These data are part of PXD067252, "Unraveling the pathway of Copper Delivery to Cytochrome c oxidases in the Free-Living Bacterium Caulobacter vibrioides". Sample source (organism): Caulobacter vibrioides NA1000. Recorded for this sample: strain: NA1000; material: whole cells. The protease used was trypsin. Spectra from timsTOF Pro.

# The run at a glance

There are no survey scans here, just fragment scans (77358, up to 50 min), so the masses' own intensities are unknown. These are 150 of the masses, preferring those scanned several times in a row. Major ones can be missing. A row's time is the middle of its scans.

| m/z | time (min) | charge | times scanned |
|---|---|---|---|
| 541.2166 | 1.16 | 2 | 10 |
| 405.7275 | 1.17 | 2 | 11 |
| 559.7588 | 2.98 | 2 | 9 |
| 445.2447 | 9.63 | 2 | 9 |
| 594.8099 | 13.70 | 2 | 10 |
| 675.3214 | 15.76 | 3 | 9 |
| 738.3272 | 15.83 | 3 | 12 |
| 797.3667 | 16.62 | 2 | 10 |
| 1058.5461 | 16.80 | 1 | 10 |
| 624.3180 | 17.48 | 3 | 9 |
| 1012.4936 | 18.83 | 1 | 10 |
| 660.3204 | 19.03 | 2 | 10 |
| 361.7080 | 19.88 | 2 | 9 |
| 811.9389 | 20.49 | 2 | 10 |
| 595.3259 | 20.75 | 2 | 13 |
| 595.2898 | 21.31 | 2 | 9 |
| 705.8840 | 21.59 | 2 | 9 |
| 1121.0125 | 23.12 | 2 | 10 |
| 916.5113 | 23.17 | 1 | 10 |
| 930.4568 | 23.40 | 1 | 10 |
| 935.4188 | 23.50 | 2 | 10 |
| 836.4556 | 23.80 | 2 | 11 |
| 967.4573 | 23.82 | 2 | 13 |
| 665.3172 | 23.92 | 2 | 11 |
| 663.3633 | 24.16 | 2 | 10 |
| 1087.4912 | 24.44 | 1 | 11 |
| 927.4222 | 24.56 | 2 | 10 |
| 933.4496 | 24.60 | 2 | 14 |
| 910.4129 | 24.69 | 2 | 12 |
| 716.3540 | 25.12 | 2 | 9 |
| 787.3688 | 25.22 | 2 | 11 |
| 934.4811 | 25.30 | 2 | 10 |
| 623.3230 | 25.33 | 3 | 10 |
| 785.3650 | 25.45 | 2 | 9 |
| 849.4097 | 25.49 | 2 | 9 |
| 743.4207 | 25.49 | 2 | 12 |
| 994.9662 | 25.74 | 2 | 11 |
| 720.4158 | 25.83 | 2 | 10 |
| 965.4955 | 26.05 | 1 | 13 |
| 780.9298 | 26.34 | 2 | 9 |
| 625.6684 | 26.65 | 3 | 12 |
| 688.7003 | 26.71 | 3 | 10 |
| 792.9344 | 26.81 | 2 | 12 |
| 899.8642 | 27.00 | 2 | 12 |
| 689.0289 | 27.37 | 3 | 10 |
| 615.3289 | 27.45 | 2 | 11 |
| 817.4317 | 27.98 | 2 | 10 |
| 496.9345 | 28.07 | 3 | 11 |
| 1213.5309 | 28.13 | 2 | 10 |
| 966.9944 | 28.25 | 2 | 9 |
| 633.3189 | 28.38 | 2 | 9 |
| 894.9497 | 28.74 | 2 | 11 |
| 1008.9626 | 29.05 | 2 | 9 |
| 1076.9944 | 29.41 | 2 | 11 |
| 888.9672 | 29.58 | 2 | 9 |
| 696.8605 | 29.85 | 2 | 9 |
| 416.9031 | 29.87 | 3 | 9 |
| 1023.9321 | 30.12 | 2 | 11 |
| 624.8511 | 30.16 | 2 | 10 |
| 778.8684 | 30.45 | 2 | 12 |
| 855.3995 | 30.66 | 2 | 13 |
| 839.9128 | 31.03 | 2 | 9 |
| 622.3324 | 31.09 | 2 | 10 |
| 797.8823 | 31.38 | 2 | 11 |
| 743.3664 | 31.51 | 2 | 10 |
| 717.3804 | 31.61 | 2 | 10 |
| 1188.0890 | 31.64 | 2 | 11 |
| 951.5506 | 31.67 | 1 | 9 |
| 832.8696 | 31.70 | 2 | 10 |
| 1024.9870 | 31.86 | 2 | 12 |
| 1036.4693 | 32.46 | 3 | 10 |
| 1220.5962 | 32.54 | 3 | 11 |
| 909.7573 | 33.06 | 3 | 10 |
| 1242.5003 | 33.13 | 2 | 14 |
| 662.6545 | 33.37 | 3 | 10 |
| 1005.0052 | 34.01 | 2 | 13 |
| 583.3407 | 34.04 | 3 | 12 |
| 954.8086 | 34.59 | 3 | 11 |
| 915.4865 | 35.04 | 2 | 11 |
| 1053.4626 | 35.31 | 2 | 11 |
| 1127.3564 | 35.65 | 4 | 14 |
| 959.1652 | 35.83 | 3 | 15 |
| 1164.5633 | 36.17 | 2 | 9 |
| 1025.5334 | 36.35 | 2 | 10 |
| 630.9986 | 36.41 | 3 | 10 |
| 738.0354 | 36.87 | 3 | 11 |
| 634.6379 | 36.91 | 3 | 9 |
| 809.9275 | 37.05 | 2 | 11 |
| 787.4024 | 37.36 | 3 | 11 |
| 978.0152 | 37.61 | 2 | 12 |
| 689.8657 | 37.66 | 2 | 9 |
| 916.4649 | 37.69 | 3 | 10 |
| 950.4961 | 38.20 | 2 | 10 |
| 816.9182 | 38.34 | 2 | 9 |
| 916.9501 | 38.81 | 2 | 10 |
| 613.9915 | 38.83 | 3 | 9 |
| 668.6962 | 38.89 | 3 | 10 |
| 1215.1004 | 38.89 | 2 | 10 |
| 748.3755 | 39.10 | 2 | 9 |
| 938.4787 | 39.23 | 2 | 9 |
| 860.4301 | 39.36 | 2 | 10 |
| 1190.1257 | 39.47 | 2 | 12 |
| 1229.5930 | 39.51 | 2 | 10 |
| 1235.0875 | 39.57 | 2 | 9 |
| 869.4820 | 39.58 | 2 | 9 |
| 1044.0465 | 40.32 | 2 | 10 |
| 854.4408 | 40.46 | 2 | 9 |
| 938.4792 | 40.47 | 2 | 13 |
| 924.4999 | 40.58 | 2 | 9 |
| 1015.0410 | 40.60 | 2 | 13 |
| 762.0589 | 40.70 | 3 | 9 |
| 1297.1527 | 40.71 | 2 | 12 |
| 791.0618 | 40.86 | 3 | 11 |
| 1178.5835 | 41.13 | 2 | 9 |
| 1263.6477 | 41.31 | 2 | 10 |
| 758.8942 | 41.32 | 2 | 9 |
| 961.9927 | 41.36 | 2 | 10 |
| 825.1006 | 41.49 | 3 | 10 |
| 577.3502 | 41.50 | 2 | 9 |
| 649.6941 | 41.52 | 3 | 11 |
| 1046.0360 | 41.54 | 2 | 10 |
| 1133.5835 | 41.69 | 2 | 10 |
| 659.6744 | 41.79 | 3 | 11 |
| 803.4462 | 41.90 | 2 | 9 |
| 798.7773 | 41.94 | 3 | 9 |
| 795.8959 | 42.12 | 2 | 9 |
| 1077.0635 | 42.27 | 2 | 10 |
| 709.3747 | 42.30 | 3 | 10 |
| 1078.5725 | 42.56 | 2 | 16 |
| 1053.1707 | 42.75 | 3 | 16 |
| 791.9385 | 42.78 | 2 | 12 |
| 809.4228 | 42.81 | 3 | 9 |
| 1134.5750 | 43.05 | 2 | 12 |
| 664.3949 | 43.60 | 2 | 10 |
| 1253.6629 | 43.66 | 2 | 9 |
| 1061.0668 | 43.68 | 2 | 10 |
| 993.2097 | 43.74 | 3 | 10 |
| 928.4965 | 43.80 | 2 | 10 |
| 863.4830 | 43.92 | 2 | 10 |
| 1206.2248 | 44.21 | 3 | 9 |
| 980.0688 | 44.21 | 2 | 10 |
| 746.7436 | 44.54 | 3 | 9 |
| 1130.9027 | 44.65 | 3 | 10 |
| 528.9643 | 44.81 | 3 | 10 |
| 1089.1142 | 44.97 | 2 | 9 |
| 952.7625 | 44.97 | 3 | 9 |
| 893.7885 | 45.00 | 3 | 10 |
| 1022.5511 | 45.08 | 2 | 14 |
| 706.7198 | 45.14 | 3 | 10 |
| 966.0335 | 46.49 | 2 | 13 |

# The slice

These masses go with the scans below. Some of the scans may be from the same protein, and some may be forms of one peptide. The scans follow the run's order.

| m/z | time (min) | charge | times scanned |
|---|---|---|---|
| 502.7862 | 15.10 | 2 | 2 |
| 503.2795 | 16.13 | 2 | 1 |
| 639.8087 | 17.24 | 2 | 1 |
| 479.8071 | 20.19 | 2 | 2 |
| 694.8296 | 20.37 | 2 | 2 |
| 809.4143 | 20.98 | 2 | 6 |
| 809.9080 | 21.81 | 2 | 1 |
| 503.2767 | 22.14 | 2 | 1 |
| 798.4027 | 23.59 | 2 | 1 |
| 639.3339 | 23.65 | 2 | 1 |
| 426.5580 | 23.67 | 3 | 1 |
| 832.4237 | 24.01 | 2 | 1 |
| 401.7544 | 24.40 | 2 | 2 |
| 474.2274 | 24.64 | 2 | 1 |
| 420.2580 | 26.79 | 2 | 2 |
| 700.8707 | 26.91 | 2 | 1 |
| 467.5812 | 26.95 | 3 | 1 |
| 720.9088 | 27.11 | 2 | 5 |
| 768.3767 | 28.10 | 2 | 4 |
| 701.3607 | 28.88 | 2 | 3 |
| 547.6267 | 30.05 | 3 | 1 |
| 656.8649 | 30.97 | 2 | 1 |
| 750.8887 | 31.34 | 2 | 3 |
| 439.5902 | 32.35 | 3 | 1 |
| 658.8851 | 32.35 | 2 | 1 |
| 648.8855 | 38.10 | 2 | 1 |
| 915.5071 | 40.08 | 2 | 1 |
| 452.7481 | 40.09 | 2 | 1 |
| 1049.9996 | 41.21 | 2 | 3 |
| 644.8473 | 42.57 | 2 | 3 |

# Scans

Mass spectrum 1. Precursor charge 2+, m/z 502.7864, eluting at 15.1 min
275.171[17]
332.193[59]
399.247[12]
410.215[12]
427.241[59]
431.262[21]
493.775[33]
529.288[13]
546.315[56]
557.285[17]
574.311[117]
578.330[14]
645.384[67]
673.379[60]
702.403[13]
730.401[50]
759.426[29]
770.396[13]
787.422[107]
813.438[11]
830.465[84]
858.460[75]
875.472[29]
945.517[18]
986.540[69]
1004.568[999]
Assigned peaks:
275.17 y3
332.19 y4
399.25 a4
410.22 b4-NH3
427.24 b4
431.26 y5
546.32 a5
557.29 b5-NH3
574.31 b5
578.33 y6
645.38 a6
673.38 b6
702.40 a7
730.40 b7
759.43 a8
770.40 b8-NH3
787.42 b8
830.47 a9
858.46 b9
1004.57 parent
Ranked matches:
#1 RAAQFVGGAK (confidence 0.99)
From: Large ribosomal subunit protein uL4 (rplD, B8H4D5)

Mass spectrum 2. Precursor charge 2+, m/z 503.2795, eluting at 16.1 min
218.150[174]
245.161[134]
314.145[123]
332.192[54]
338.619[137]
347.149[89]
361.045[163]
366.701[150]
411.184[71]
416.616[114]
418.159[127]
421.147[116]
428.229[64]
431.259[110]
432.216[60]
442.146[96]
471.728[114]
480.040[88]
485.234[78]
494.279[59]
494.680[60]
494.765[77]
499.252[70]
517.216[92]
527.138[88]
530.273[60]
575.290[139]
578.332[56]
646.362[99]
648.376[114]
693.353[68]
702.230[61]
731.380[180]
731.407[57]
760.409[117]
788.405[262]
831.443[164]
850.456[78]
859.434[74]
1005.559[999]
Against scan 1, the neutral mass is about 0.99 Da heavier. Shared peaks include scan 1's y4, y5 and y6. Moved by the same mass: scan 1's b4 to 428.23, b5 to 575.29, b7 to 731.38, b8 to 788.41, b9 to 859.43.
Assigned peaks:
218.15 y2
332.19 y4
428.23 b4
431.26 y5
494.28 parent-H2O 2+
494.77 parent-NH3 2+
575.29 b5
578.33 y6
731.38 b7
760.41 a8
788.41 b8
831.44 a9
859.43 b9
Ranked matches:
#1 RAAQ(+0.98)FVGGAK (confidence 0.95)
From: Large ribosomal subunit protein uL4 (rplD, B8H4D5)

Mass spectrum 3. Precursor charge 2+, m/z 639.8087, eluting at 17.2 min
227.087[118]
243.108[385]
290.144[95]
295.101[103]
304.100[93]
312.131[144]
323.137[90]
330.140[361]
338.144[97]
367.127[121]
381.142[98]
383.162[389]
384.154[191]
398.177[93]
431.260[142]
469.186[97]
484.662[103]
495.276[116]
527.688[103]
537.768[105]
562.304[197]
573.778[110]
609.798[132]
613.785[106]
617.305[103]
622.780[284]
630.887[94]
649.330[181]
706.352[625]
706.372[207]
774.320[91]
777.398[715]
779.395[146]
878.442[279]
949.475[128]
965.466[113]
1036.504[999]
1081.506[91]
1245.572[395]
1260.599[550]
Assigned peaks:
243.11 b2
312.13 b3-H2O
330.14 b3
383.16 b4-H2O
384.15 b4-NH3
431.26 y4
562.30 y5
573.78 y12-H2O 2+
649.33 y6
706.35 y7
777.40 y8
878.44 y9
949.48 y10
1036.50 y11
Ranked matches:
#1 NQSATAGSMNAVK (confidence 0.99)
From: Flagellin FljM (fljM, O52529)

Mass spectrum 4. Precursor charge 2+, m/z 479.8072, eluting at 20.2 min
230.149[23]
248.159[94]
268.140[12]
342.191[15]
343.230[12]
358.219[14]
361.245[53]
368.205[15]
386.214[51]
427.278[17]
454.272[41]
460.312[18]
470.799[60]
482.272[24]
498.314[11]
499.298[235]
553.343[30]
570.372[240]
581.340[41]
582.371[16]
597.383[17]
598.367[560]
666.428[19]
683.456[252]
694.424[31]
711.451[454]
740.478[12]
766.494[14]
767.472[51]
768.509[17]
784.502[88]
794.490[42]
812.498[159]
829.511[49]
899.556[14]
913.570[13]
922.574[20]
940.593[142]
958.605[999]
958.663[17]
Assigned peaks:
230.15 y2-H2O
248.16 y2
268.14 b2-NH3
343.23 y3-H2O
358.22 a3
361.25 y3
368.21 b3-H2O
386.21 b3
460.31 y4
470.80 parent-H2O 2+
482.27 b4-NH3
499.30 b4
570.37 a5
581.34 b5-NH3
598.37 b5
683.46 a6
694.42 b6-NH3
711.45 b6
784.50 a7
794.49 b7-H2O
812.50 b7
958.61 parent
Ranked matches:
#1 RQTLVLTK (confidence 0.99)
From: Large ribosomal subunit protein uL4 (rplD, B8H4D5)

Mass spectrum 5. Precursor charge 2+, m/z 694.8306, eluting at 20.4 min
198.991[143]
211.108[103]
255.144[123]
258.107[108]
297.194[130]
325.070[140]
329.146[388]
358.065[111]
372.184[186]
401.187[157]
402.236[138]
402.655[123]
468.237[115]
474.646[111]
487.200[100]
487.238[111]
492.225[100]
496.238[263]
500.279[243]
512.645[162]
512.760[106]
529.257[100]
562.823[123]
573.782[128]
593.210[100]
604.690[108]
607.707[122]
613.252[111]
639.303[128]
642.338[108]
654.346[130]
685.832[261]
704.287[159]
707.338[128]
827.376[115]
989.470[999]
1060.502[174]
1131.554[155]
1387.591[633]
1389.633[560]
Assigned peaks:
258.11 b3
329.15 b4
402.24 y4
685.83 parent-H2O 2+
707.34 y7
989.47 y10
1060.50 y11
1131.55 y12
Ranked matches:
#1 ADAAAPNASSMPSAK (confidence 0.90)
From: Flagellar biosynthesis protein FlhA (flhA, Q03845)

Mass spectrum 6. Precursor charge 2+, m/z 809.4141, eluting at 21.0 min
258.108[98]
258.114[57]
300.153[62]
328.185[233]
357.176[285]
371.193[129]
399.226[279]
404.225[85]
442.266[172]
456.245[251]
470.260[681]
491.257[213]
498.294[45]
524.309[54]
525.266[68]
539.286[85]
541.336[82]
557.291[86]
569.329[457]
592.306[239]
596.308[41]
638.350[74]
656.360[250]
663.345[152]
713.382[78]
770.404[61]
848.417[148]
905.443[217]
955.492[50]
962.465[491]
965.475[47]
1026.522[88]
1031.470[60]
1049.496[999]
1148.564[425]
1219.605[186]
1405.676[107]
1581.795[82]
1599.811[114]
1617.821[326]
Assigned peaks:
258.11 internal DAA
300.15 internal IDA
328.19 b3
357.18 internal DAAV
371.19 internal IDAA
399.23 b4
404.23 y3
442.27 a5
470.26 b5
491.26 y4
541.34 a6
569.33 b6
592.31 y5
638.35 b7-H2O
656.36 b7
663.35 y6
713.38 b8
770.40 b9
848.42 y8
905.44 y9
955.49 b11
962.47 y10
1026.52 b12
1049.50 y11
1148.56 y12
1219.61 y13
1405.68 y15
1617.82 parent
Ranked matches:
#1 VIDAAVSGGGQATSTQR (confidence 0.99)
From: 17 kDa surface antigen (CCNA_00359, A0A0H3C5P3)

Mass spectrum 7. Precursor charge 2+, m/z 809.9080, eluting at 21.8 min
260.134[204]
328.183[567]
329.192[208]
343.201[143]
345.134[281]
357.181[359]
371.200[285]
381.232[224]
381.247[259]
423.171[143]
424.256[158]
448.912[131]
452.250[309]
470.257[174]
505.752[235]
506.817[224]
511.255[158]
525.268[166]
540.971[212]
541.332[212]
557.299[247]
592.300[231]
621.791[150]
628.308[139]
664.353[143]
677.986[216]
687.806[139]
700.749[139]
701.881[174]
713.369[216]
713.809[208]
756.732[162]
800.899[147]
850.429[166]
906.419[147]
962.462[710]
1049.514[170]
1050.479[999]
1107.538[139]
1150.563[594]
Against scan 6, the neutral mass is about 0.99 Da heavier. Shared peaks include scan 6's b3, b5 and y5. Moved by the same mass: that scan's y9 to 906.42, y11 to 1050.48.
Assigned peaks:
328.18 b3
452.25 b5-H2O
470.26 b5
592.30 y5
800.90 parent-H2O 2+
906.42 y9
1050.48 y11
Ranked matches:
#1 VIDAAVSGGGQ(+0.98)ATSTQR (confidence 0.60)
#2 other (confidence 0.40)
From: 17 kDa surface antigen (CCNA_00359, A0A0H3C5P3), if the peptide is right

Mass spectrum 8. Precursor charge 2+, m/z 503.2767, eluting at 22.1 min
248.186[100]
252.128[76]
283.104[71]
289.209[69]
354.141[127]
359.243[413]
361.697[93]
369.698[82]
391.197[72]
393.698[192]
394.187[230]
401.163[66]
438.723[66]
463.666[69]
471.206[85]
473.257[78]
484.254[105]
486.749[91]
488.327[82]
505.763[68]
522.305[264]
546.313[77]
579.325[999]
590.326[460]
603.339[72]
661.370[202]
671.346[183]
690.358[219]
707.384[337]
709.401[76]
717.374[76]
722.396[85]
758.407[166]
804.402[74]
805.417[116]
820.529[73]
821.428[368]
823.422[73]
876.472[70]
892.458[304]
Assigned peaks:
359.24 y3
484.25 b5
522.31 y4
579.33 y5
690.36 y6-NH3
707.38 y6
804.40 y7-NH3
821.43 y7
892.46 y8
Ranked matches:
#1 LANQGYAIR (confidence 0.99)
From: Flagellar biosynthesis protein FlhA (flhA, Q03845)

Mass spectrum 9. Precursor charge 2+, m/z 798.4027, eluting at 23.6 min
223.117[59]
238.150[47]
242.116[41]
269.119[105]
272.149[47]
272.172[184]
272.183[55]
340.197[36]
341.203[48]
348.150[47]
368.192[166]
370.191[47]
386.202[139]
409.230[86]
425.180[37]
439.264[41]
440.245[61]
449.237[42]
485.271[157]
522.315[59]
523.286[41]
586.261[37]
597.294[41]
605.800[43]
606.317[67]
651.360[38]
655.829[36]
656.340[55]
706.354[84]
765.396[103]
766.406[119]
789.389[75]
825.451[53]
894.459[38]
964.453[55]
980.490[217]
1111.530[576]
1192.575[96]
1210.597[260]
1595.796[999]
Assigned peaks:
272.17 y2
368.19 b4-H2O
386.20 b4
409.23 y3
485.27 b5
522.32 y4
597.29 y10-NH3 2+
605.80 y10 2+
651.36 y5
765.40 y6
789.39 parent-H2O 2+
980.49 y8
1111.53 y9
1210.60 y10
1595.80 parent
Ranked matches:
#1 GQTVVMSQNEIHPR (confidence 0.99)
From: Flagellar biosynthesis protein FlhA (flhA, Q03845)

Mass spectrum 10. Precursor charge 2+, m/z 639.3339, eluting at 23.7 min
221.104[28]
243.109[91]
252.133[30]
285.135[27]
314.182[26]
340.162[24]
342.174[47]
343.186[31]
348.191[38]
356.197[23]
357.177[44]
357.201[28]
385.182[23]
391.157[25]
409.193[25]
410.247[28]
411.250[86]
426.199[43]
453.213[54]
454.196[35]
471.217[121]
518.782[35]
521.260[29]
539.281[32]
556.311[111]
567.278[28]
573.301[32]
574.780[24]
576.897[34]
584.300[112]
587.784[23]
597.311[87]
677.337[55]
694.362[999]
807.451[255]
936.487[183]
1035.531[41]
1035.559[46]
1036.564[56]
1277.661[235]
Assigned peaks:
243.11 b3
314.18 a4
342.17 b4
357.18 internal QVE
411.25 y3
453.21 b5-H2O
454.20 b5-NH3
471.22 b5
556.31 a6
567.28 b6-NH3
573.30 y10-H2O 2+
584.30 b6
597.31 y5
677.34 y6-NH3
694.36 y6
807.45 y7
936.49 y8
1035.56 y9
1036.56 y9 iso1
1277.66 parent
Ranked matches:
#1 GGQVELPGEHVR (confidence 0.99)
From: Flagellar biosynthesis protein FlhA (flhA, Q03845)

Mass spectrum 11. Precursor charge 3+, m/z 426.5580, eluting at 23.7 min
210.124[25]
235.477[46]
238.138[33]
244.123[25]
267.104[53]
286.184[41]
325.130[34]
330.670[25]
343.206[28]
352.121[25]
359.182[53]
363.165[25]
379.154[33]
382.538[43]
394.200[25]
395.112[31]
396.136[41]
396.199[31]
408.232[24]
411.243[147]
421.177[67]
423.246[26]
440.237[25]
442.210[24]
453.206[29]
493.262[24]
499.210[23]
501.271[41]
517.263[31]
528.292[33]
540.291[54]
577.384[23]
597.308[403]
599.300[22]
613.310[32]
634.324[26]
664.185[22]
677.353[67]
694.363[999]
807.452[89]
The same neutral mass as scan 10, at another charge and at about the same time. The peaks in common include scan 10's y3, y5, y6 and y7.
Assigned peaks:
411.24 y3
453.21 b5-H2O
540.29 y4
597.31 y5
694.36 y6
807.45 y7
Ranked matches:
#1 GGQVELPGEHVR (confidence 0.90)
From: Flagellar biosynthesis protein FlhA (flhA, Q03845)

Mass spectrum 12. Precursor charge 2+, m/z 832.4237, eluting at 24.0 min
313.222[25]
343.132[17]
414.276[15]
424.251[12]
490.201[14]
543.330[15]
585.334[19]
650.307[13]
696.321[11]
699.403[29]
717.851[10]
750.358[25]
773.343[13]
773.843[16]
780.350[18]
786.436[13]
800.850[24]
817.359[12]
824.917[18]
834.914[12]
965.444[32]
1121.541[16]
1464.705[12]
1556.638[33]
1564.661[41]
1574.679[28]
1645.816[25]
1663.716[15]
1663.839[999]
Assigned peaks:
313.22 b3
424.25 b4-H2O
699.40 b7
750.36 y6
786.44 b8
965.44 y8
1121.54 y10
1464.71 y13
1663.84 parent
Ranked matches:
#1 KALETGVSQTWSNSR (confidence 0.90)
From: 17 kDa surface antigen (CCNA_00359, A0A0H3C5P3)

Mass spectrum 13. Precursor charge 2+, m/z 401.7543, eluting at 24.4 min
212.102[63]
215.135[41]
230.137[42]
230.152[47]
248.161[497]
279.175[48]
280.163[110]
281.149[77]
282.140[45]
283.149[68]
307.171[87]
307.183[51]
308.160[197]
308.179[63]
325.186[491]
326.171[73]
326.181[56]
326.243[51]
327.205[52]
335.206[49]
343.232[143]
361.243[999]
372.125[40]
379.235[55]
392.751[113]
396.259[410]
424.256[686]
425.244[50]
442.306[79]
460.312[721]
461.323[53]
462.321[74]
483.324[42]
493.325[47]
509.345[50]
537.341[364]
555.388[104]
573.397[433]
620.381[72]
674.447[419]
Against scan 4, the neutral mass is about 156.11 Da lighter. The peaks in common include scan 4's y2, y3 and y4.
Assigned peaks:
212.10 b2-H2O
230.15 y2-H2O
248.16 y2
325.19 b3-H2O
326.17 b3-NH3
326.24 internal LVL
343.23 y3-H2O
361.24 y3
392.75 parent-H2O 2+
424.26 b4-H2O
425.24 b4-NH3
442.31 y4-H2O
460.31 y4
537.34 b5-H2O
555.39 y5-H2O
573.40 y5
674.45 y6
Ranked matches:
#1 QTLVLTK (confidence 0.99)
From: Large ribosomal subunit protein uL4 (rplD, B8H4D5)

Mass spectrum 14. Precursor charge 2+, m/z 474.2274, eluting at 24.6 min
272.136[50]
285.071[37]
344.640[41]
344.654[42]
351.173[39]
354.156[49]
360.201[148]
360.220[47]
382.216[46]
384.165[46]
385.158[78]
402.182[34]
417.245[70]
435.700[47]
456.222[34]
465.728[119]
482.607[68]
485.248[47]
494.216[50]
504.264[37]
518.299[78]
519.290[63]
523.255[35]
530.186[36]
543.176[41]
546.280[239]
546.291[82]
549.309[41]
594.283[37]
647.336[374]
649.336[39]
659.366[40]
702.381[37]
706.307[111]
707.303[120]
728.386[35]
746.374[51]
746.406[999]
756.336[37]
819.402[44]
Assigned peaks:
272.14 y2-NH3
360.20 y3
384.17 b3-H2O
385.16 b3-NH3
402.18 b3
546.28 y4
706.31 y5
819.40 y6
Ranked matches:
#1 QLC(+57.02)WANR (confidence 0.98)
From: Flagellar biosynthesis protein FlhA (flhA, Q03845)
Apparently also in the isolation window: TVVETLER [z=2] - y3 417.25, y4 518.30, y5 647.34, y6 746.41

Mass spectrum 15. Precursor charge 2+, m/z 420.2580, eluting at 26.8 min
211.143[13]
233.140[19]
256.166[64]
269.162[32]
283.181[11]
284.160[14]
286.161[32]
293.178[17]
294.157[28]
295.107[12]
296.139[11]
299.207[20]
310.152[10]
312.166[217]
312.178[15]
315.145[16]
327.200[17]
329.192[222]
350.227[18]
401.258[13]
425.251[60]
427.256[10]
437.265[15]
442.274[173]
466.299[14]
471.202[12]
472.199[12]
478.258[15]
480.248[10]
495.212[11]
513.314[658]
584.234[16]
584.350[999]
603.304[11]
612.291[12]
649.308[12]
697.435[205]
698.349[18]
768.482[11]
Assigned peaks:
211.14 internal LP
256.17 b3
299.21 a4
312.17 y3-NH3
327.20 b4
329.19 y3
425.25 y4-NH3
442.27 y4
513.31 y5
584.35 y6
697.44 y7
768.48 y8
Ranked matches:
#1 AAIAALPGR (confidence 0.99)
From: Pyrimidine 5'-nucleotidase family protein (CCNA_00284, A0A0H3C5K2)

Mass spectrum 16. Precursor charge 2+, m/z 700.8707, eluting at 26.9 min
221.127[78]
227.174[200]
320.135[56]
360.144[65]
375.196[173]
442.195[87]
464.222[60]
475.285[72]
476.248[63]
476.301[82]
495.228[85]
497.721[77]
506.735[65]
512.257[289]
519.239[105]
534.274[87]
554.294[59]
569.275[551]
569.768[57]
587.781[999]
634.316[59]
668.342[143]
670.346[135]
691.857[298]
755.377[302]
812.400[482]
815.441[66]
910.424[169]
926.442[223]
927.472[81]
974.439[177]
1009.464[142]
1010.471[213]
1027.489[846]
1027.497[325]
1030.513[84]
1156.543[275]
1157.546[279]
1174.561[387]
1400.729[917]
Assigned peaks:
227.17 b2
375.20 y3
475.29 b4
476.25 internal IFTN
495.23 y4-NH3
512.26 y4
569.28 y5
587.78 y11 2+
668.34 y6
691.86 parent-H2O 2+
755.38 y7
812.40 y8
815.44 b8-NH3
926.44 y9
1009.46 y10-H2O
1010.47 y10-NH3
1027.49 y10
1156.54 y11-H2O
1157.55 y11-NH3
1174.56 y11
1400.73 parent
Ranked matches:
#1 LIFTNGSVGHAER (confidence 0.99)
From: Pyrimidine 5'-nucleotidase family protein (CCNA_00284, A0A0H3C5K2)

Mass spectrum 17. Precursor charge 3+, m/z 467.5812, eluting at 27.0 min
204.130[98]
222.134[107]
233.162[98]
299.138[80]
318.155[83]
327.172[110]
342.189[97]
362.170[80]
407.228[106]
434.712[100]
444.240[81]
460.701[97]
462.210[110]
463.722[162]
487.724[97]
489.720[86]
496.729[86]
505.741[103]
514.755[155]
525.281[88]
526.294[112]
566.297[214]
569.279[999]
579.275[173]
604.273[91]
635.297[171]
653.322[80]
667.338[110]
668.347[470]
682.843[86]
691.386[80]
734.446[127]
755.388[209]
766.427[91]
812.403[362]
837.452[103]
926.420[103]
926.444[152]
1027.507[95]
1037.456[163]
The same neutral mass as scan 16, at another charge and at about the same time. The peaks in common include scan 16's y5, y6, y7, y8, y9 and y10.
Assigned peaks:
463.72 y9 2+
505.74 y10-NH3 2+
569.28 y5
579.28 y11-NH3 2+
668.35 y6
755.39 y7
812.40 y8
926.44 y9
1027.51 y10
Ranked matches:
#1 LIFTNGSVGHAER (confidence 0.99)
From: Pyrimidine 5'-nucleotidase family protein (CCNA_00284, A0A0H3C5K2)

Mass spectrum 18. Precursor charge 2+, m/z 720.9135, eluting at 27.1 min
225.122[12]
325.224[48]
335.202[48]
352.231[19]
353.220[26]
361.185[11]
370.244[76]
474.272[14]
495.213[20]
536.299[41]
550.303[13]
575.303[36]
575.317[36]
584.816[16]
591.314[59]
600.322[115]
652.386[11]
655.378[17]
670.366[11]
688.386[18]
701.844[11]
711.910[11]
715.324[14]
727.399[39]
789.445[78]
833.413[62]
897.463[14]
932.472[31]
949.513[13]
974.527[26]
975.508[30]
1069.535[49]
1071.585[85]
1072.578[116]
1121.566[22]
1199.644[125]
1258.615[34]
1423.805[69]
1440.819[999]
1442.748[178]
Assigned peaks:
352.23 b3-H2O
353.22 b3-NH3
361.19 y3
370.24 b3
474.27 y4
536.30 y10 2+
575.32 y5
591.31 y11-H2O 2+
600.32 y11 2+
652.39 b6
688.39 y6
711.91 parent-H2O 2+
789.45 y7
974.53 y9
1071.59 y10
1199.64 y11
1440.82 parent
Ranked matches:
#1 KIQPGQTLTLADR (confidence 0.99)
From: Dual-specificity RNA pseudouridine synthase RluF (CCNA_00898, A0A0H3C4W2)

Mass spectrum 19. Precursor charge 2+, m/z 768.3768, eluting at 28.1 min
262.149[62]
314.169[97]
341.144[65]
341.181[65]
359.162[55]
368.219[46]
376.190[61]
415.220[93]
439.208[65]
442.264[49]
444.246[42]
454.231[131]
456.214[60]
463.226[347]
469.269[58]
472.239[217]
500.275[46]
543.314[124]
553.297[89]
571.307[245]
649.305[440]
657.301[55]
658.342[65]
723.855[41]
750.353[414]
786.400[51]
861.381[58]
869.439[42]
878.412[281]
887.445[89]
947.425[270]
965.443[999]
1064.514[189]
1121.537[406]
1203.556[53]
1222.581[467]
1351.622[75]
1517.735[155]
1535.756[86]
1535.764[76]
Compared with scan 12, this peptide measures about 128.09 Da lighter. Shared peaks include that scan's y6, y8 and y10. Shifted by that mass: that scan's b7 to 571.31 (b6 here), b8 to 658.34 (b7 here).
Assigned peaks:
262.15 y2
314.17 b3
359.16 y3-NH3
376.19 y3
415.22 b4
444.25 a5
454.23 b5-H2O
463.23 y4
472.24 b5
543.31 a6
553.30 b6-H2O
571.31 b6
649.31 y5
658.34 b7
723.86 y13-H2O 2+
750.35 y6
786.40 b8
861.38 y7-NH3
869.44 b9-H2O
878.41 y7
887.45 b9
947.43 y8-H2O
965.44 y8
1064.51 y9
1121.54 y10
1222.58 y11
1351.62 y12
Ranked matches:
#1 ALETGVSQTWSNSR (confidence 0.99)
From: 17 kDa surface antigen (CCNA_00359, A0A0H3C5P3)

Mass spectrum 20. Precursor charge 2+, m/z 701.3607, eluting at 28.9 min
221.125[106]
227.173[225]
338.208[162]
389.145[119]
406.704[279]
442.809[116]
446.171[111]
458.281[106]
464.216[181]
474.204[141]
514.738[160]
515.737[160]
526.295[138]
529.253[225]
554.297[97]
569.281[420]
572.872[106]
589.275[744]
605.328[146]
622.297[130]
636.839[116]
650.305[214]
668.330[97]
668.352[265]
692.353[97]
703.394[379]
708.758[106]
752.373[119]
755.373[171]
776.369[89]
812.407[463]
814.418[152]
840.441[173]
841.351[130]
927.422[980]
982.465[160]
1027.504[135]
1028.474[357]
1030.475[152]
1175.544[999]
Compared with scan 16, this peptide measures about 0.98 Da heavier. Shared peaks include that scan's b2, y5, y6, y7 and y8. Shifted by that mass: scan 16's y9 to 927.42, y10 to 1028.47, y11 to 1175.54.
Assigned peaks:
227.17 b2
406.70 y8 2+
464.22 y9 2+
514.74 y10 2+
569.28 y5
668.35 y6
692.35 parent-H2O 2+
755.37 y7
812.41 y8
927.42 y9
1027.50 b10
1028.47 y10
1175.54 y11
Ranked matches:
#1 LIFTN(+0.98)GSVGHAER (confidence 0.99)
From: Pyrimidine 5'-nucleotidase family protein (CCNA_00284, A0A0H3C5K2)

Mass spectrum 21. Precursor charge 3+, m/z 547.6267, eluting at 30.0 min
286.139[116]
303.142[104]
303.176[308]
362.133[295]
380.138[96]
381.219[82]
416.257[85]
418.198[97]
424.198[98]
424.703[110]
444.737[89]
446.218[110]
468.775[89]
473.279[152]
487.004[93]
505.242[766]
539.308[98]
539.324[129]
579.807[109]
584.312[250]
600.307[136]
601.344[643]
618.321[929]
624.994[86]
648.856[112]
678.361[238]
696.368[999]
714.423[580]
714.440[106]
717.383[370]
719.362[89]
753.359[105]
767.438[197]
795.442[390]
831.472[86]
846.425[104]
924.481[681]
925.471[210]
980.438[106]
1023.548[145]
Assigned peaks:
303.18 y2
381.22 b3-H2O
418.20 y3
505.24 y4
600.31 y5-H2O
618.32 y5
678.36 b6-H2O
696.37 b6
717.38 y6
767.44 a7
795.44 b7
846.43 y7
924.48 b8
1023.55 b9
Ranked matches:
#1 ELRPAEVEVISDQR (confidence 0.99)
From: Dual-specificity RNA pseudouridine synthase RluF (CCNA_00898, A0A0H3C4W2)

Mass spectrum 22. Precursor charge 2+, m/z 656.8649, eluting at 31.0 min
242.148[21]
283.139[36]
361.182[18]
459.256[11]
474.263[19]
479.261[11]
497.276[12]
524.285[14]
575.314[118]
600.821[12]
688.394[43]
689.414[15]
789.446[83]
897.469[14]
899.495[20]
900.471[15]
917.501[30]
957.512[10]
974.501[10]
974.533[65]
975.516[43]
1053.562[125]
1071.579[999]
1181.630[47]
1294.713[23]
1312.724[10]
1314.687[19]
Compared with scan 18, the neutral mass is about 128.10 Da lighter. Shared peaks include scan 18's y3, y4, y5, y6, y7, y9 and y10. Shifted by that mass: scan 18's b3 to 242.15 (b2 here), b6 to 524.29 (b5 here).
Assigned peaks:
242.15 b2
283.14 internal QPG
361.18 y3
459.26 y8 2+
474.26 y4
479.26 y9-NH3 2+
524.29 b5
575.31 y5
688.39 y6
789.45 y7
899.50 y8-H2O
900.47 y8-NH3
917.50 y8
957.51 y9-NH3
974.53 y9
1053.56 y10-H2O
1071.58 y10
1181.63 y11-H2O
1312.72 parent
Ranked matches:
#1 IQPGQTLTLADR (confidence 0.99)
From: Dual-specificity RNA pseudouridine synthase RluF (CCNA_00898, A0A0H3C4W2)

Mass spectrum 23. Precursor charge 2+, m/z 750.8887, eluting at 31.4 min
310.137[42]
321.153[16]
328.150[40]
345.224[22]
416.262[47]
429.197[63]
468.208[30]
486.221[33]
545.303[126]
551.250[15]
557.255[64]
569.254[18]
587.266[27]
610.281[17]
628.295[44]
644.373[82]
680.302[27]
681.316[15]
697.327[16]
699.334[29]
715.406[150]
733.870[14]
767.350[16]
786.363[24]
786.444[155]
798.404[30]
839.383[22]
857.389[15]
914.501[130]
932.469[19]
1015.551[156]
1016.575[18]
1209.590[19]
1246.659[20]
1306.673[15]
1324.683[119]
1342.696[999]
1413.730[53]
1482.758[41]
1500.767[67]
Assigned peaks:
310.14 internal PTE-H2O
328.15 internal PTE
345.22 y3
416.26 y4
429.20 internal PTET
468.21 b5-H2O
486.22 b5
545.30 y5
557.26 internal PTETQ
569.25 b6-H2O
587.27 b6
628.30 internal PTETQA
644.37 y6
715.41 y7
786.36 b8
786.44 y8
839.38 b9-H2O
857.39 b9
914.50 y9
1015.55 y10
1324.68 y13-H2O
1342.70 y13
1413.73 y14
1500.77 parent
Ranked matches:
#1 SAPTETQAAVEALGR (confidence 0.99)
From: 2-dehydro-3-deoxy-D-gluconate 5-dehydrogenase (CCNA_01559, A0A0H3C8A2)

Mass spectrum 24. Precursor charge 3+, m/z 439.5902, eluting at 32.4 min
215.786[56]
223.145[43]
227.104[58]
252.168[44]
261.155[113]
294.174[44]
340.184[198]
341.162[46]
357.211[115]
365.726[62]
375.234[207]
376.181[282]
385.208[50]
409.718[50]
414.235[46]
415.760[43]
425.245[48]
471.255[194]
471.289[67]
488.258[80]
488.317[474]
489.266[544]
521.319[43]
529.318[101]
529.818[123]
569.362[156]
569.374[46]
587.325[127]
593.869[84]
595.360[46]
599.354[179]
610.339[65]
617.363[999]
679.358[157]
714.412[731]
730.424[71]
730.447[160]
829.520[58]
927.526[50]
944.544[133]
Assigned peaks:
261.16 y3
357.21 y7-NH3 2+
365.73 y7 2+
376.18 y4
414.24 internal KLDG
471.26 y5-H2O
471.29 b8 2+
488.26 b4
489.27 y5
529.32 y10 2+
529.82 y10 2+ iso1
587.33 b5
599.35 y6-H2O
617.36 y6
730.45 y7
829.52 y8
927.53 y9-NH3
944.54 y9
Ranked matches:
#1 MKLDVIKLDGGK (confidence 0.99)
From: Large ribosomal subunit protein uL4 (rplD, B8H4D5)

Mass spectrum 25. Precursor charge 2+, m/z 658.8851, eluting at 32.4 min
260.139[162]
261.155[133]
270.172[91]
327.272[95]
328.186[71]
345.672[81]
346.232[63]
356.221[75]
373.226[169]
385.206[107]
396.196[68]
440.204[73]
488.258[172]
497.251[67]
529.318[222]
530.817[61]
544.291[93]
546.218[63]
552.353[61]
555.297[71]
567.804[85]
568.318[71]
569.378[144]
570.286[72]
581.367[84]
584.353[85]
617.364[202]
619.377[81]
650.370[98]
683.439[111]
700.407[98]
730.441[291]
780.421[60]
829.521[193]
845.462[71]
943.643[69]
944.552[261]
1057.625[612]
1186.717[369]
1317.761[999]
Same neutral mass as scan 24, at another charge and at about the same time. Recurring here: scan 24's b4, y3, y6, y7, y8, y9 and y10 2+.
Assigned peaks:
260.14 b2
261.16 y3
328.19 internal LDV
373.23 b3
488.26 b4
529.32 y10 2+
570.29 b5-NH3
584.35 y11-H2O 2+
617.36 y6
650.37 parent-NH3 2+
700.41 b6
730.44 y7
829.52 y8
944.55 y9
1057.63 y10
Ranked matches:
#1 MKLDVIKLDGGK (confidence 0.99)
From: Large ribosomal subunit protein uL4 (rplD, B8H4D5)

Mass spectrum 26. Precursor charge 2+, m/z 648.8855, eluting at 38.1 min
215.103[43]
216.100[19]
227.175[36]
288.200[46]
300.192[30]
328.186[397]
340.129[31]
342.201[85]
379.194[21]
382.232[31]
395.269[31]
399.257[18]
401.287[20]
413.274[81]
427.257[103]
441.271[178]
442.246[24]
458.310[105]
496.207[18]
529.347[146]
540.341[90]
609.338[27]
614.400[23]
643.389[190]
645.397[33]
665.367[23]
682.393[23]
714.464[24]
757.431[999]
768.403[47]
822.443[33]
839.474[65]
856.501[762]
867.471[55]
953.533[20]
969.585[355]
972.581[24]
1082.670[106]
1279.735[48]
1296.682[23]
Assigned peaks:
215.10 b2
227.18 internal IL
288.20 y2
300.19 a3
328.19 b3
342.20 internal DIL
401.29 y3
413.27 a4
441.27 b4
458.31 y4
529.35 y5
540.34 b5
643.39 y6
757.43 y7
822.44 b8-NH3
839.47 b8
856.50 y8
969.59 y9
1082.67 y10
Ranked matches:
#1 VDILVNNAGIIR (confidence 0.99)
From: 2-dehydro-3-deoxy-D-gluconate 5-dehydrogenase (CCNA_01559, A0A0H3C8A2)

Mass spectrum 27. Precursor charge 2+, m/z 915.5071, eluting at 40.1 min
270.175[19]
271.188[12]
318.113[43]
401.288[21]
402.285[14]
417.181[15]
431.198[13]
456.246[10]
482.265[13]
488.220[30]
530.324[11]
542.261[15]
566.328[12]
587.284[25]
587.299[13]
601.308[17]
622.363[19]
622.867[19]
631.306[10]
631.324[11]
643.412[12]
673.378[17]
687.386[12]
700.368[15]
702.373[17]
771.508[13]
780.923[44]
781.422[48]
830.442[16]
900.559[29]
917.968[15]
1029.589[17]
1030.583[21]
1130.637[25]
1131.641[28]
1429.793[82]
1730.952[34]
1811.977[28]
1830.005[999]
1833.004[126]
Assigned peaks:
401.29 y3
530.32 y4
587.28 b6
622.36 y10 2+
622.87 y10 2+ iso1
643.41 y5
700.37 b7
771.51 y6
780.92 y13 2+
781.42 y13 2+ iso1
830.44 y14 2+
900.56 y7
1029.59 y8
1030.58 y8 iso1
1130.64 y9
1131.64 y9 iso1
1429.79 y12
1730.95 y15
1830.01 parent
Ranked matches:
#1 VAVMGELTEEKLELLR (confidence 0.99)
From: Dual-specificity RNA pseudouridine synthase RluF (CCNA_00898, A0A0H3C4W2)

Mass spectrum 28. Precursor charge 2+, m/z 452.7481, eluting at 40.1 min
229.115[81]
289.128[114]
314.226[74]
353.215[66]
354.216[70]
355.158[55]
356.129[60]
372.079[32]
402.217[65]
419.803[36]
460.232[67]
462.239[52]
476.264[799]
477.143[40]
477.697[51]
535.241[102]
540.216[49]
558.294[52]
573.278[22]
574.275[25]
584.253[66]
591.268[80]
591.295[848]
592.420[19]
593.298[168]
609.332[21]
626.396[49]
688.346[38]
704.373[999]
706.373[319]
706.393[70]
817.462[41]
Assigned peaks:
289.13 y2-NH3
402.22 y3-NH3
476.26 y4
573.28 y5-H2O
574.28 y5-NH3
591.30 y5
704.37 y6
817.46 y7
Ranked matches:
#1 SLLDGLMR (confidence 0.99)
From: Flagellar biosynthesis protein FlhA (flhA, Q03845)

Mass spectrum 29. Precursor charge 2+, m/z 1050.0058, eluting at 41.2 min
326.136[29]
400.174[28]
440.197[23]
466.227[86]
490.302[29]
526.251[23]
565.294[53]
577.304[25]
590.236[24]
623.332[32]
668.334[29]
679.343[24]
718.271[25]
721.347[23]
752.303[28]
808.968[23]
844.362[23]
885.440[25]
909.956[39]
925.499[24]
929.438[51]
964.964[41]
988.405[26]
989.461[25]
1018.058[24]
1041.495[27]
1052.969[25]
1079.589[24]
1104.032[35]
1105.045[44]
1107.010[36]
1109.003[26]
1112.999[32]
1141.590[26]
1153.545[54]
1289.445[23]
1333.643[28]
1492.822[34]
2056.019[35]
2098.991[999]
Assigned peaks:
466.23 y4
565.29 y5
679.34 y6
844.36 b9
929.44 y8
964.96 y18 2+
1041.50 parent-NH3 2+
1141.59 y10
1153.55 b12-NH3
1333.64 b13
2098.99 parent
Ranked matches:
#1 LGGGDELDSNLVYSNVFGDK (confidence 0.90)
From: TonB-dependent receptor (CCNA_01047, A0A0H3C715)

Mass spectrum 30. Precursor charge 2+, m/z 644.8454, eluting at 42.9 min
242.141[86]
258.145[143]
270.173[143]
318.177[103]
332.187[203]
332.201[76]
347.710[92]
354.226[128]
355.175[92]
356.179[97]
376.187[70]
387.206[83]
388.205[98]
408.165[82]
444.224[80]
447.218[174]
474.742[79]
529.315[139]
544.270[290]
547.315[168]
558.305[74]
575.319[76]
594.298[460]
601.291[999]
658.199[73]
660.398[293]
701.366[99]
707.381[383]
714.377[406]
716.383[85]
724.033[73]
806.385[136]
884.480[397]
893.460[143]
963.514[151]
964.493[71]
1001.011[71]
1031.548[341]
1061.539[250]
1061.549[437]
Assigned peaks:
355.18 internal PAW
594.30 y6
707.38 y7
893.46 y8
964.49 y9
1061.55 y10
Ranked matches:
#1 NLPAWLGGFGTR (confidence 0.90)
From: TonB-dependent receptor (CCNA_01047, A0A0H3C715)

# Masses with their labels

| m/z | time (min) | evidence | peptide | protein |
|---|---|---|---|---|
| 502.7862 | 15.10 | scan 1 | RAAQFVGGAK | rplD |
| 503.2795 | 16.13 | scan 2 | RAAQ(+0.98)FVGGAK | rplD |
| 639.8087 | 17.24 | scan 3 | NQSATAGSMNAVK | fljM |
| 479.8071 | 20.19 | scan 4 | RQTLVLTK | rplD |
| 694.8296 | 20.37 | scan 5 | ADAAAPNASSMPSAK | flhA |
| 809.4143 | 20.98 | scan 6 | VIDAAVSGGGQATSTQR | 17 kDa surface antigen (A0A0H3C5P3) |
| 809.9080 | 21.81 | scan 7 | VIDAAVSGGGQ(+0.98)ATSTQR (uncertain) | 17 kDa surface antigen (A0A0H3C5P3), if the peptide is right |
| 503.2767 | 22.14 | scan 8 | LANQGYAIR | flhA |
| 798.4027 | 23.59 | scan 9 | GQTVVMSQNEIHPR | flhA |
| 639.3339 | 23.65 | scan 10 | GGQVELPGEHVR | flhA |
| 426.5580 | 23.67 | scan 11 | GGQVELPGEHVR | flhA |
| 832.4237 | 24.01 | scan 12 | KALETGVSQTWSNSR | 17 kDa surface antigen (A0A0H3C5P3) |
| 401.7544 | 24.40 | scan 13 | QTLVLTK | rplD |
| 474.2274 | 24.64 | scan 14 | QLC(+57.02)WANR | flhA |
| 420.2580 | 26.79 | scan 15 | AAIAALPGR | Pyrimidine 5'-nucleotidase family protein (A0A0H3C5K2) |
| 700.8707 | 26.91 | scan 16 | LIFTNGSVGHAER | Pyrimidine 5'-nucleotidase family protein (A0A0H3C5K2) |
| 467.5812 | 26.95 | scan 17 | LIFTNGSVGHAER | Pyrimidine 5'-nucleotidase family protein (A0A0H3C5K2) |
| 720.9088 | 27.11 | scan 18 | KIQPGQTLTLADR | Dual-specificity RNA pseudouridine synthase RluF (A0A0H3C4W2) |
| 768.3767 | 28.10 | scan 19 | ALETGVSQTWSNSR | 17 kDa surface antigen (A0A0H3C5P3) |
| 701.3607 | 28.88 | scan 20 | LIFTN(+0.98)GSVGHAER | Pyrimidine 5'-nucleotidase family protein (A0A0H3C5K2) |
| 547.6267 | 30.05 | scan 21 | ELRPAEVEVISDQR | Dual-specificity RNA pseudouridine synthase RluF (A0A0H3C4W2) |
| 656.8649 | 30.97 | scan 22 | IQPGQTLTLADR | Dual-specificity RNA pseudouridine synthase RluF (A0A0H3C4W2) |
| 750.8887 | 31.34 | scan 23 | SAPTETQAAVEALGR | 2-dehydro-3-deoxy-D-gluconate 5-dehydrogenase (A0A0H3C8A2) |
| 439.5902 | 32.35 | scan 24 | MKLDVIKLDGGK | rplD |
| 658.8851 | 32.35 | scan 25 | MKLDVIKLDGGK | rplD |
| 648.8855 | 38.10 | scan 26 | VDILVNNAGIIR | 2-dehydro-3-deoxy-D-gluconate 5-dehydrogenase (A0A0H3C8A2) |
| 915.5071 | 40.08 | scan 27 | VAVMGELTEEKLELLR | Dual-specificity RNA pseudouridine synthase RluF (A0A0H3C4W2) |
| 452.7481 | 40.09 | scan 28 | SLLDGLMR | flhA |
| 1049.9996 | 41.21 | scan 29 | LGGGDELDSNLVYSNVFGDK | TonB-dependent receptor (A0A0H3C715) |
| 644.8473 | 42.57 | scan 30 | NLPAWLGGFGTR | TonB-dependent receptor (A0A0H3C715) |

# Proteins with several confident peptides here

- Scans 1, 2, 4, 13, 24 and 25: 4 peptides of Large ribosomal subunit protein uL4 (rplD, B8H4D5). These scans cover residues 1-12, 79-88 and 189-196 of its 212 residues.
- Scans 5, 8, 9, 10, 11, 14 and 28: 6 peptides of Flagellar biosynthesis protein FlhA (flhA, Q03845). These scans cover residues 2-24, 419-427, 450-461, 591-597 and 678-691 of its 700 residues.
- Scans 6, 12 and 19: 3 peptides of 17 kDa surface antigen (CCNA_00359, A0A0H3C5P3). These scans cover residues 108-122 and 233-249 of its 265 residues. Scan 7 may belong here too.
- Scans 15, 16, 17 and 20: 2 peptides of Pyrimidine 5'-nucleotidase family protein (CCNA_00284, A0A0H3C5K2). These scans cover residues 98-106 and 108-120 of its 221 residues.
- Scans 18, 21, 22 and 27: 4 peptides of Dual-specificity RNA pseudouridine synthase RluF (CCNA_00898, A0A0H3C4W2). These scans cover residues 52-64, 159-174 and 183-196 of its 255 residues.
- Scans 23 and 26: 2 peptides of 2-dehydro-3-deoxy-D-gluconate 5-dehydrogenase (CCNA_01559, A0A0H3C8A2). These scans cover residues 42-56 and 85-96 of its 255 residues.
- Scans 29 and 30: 2 peptides of TonB-dependent receptor (CCNA_01047, A0A0H3C715). These scans cover residues 192-211 and 752-763 of its 903 residues.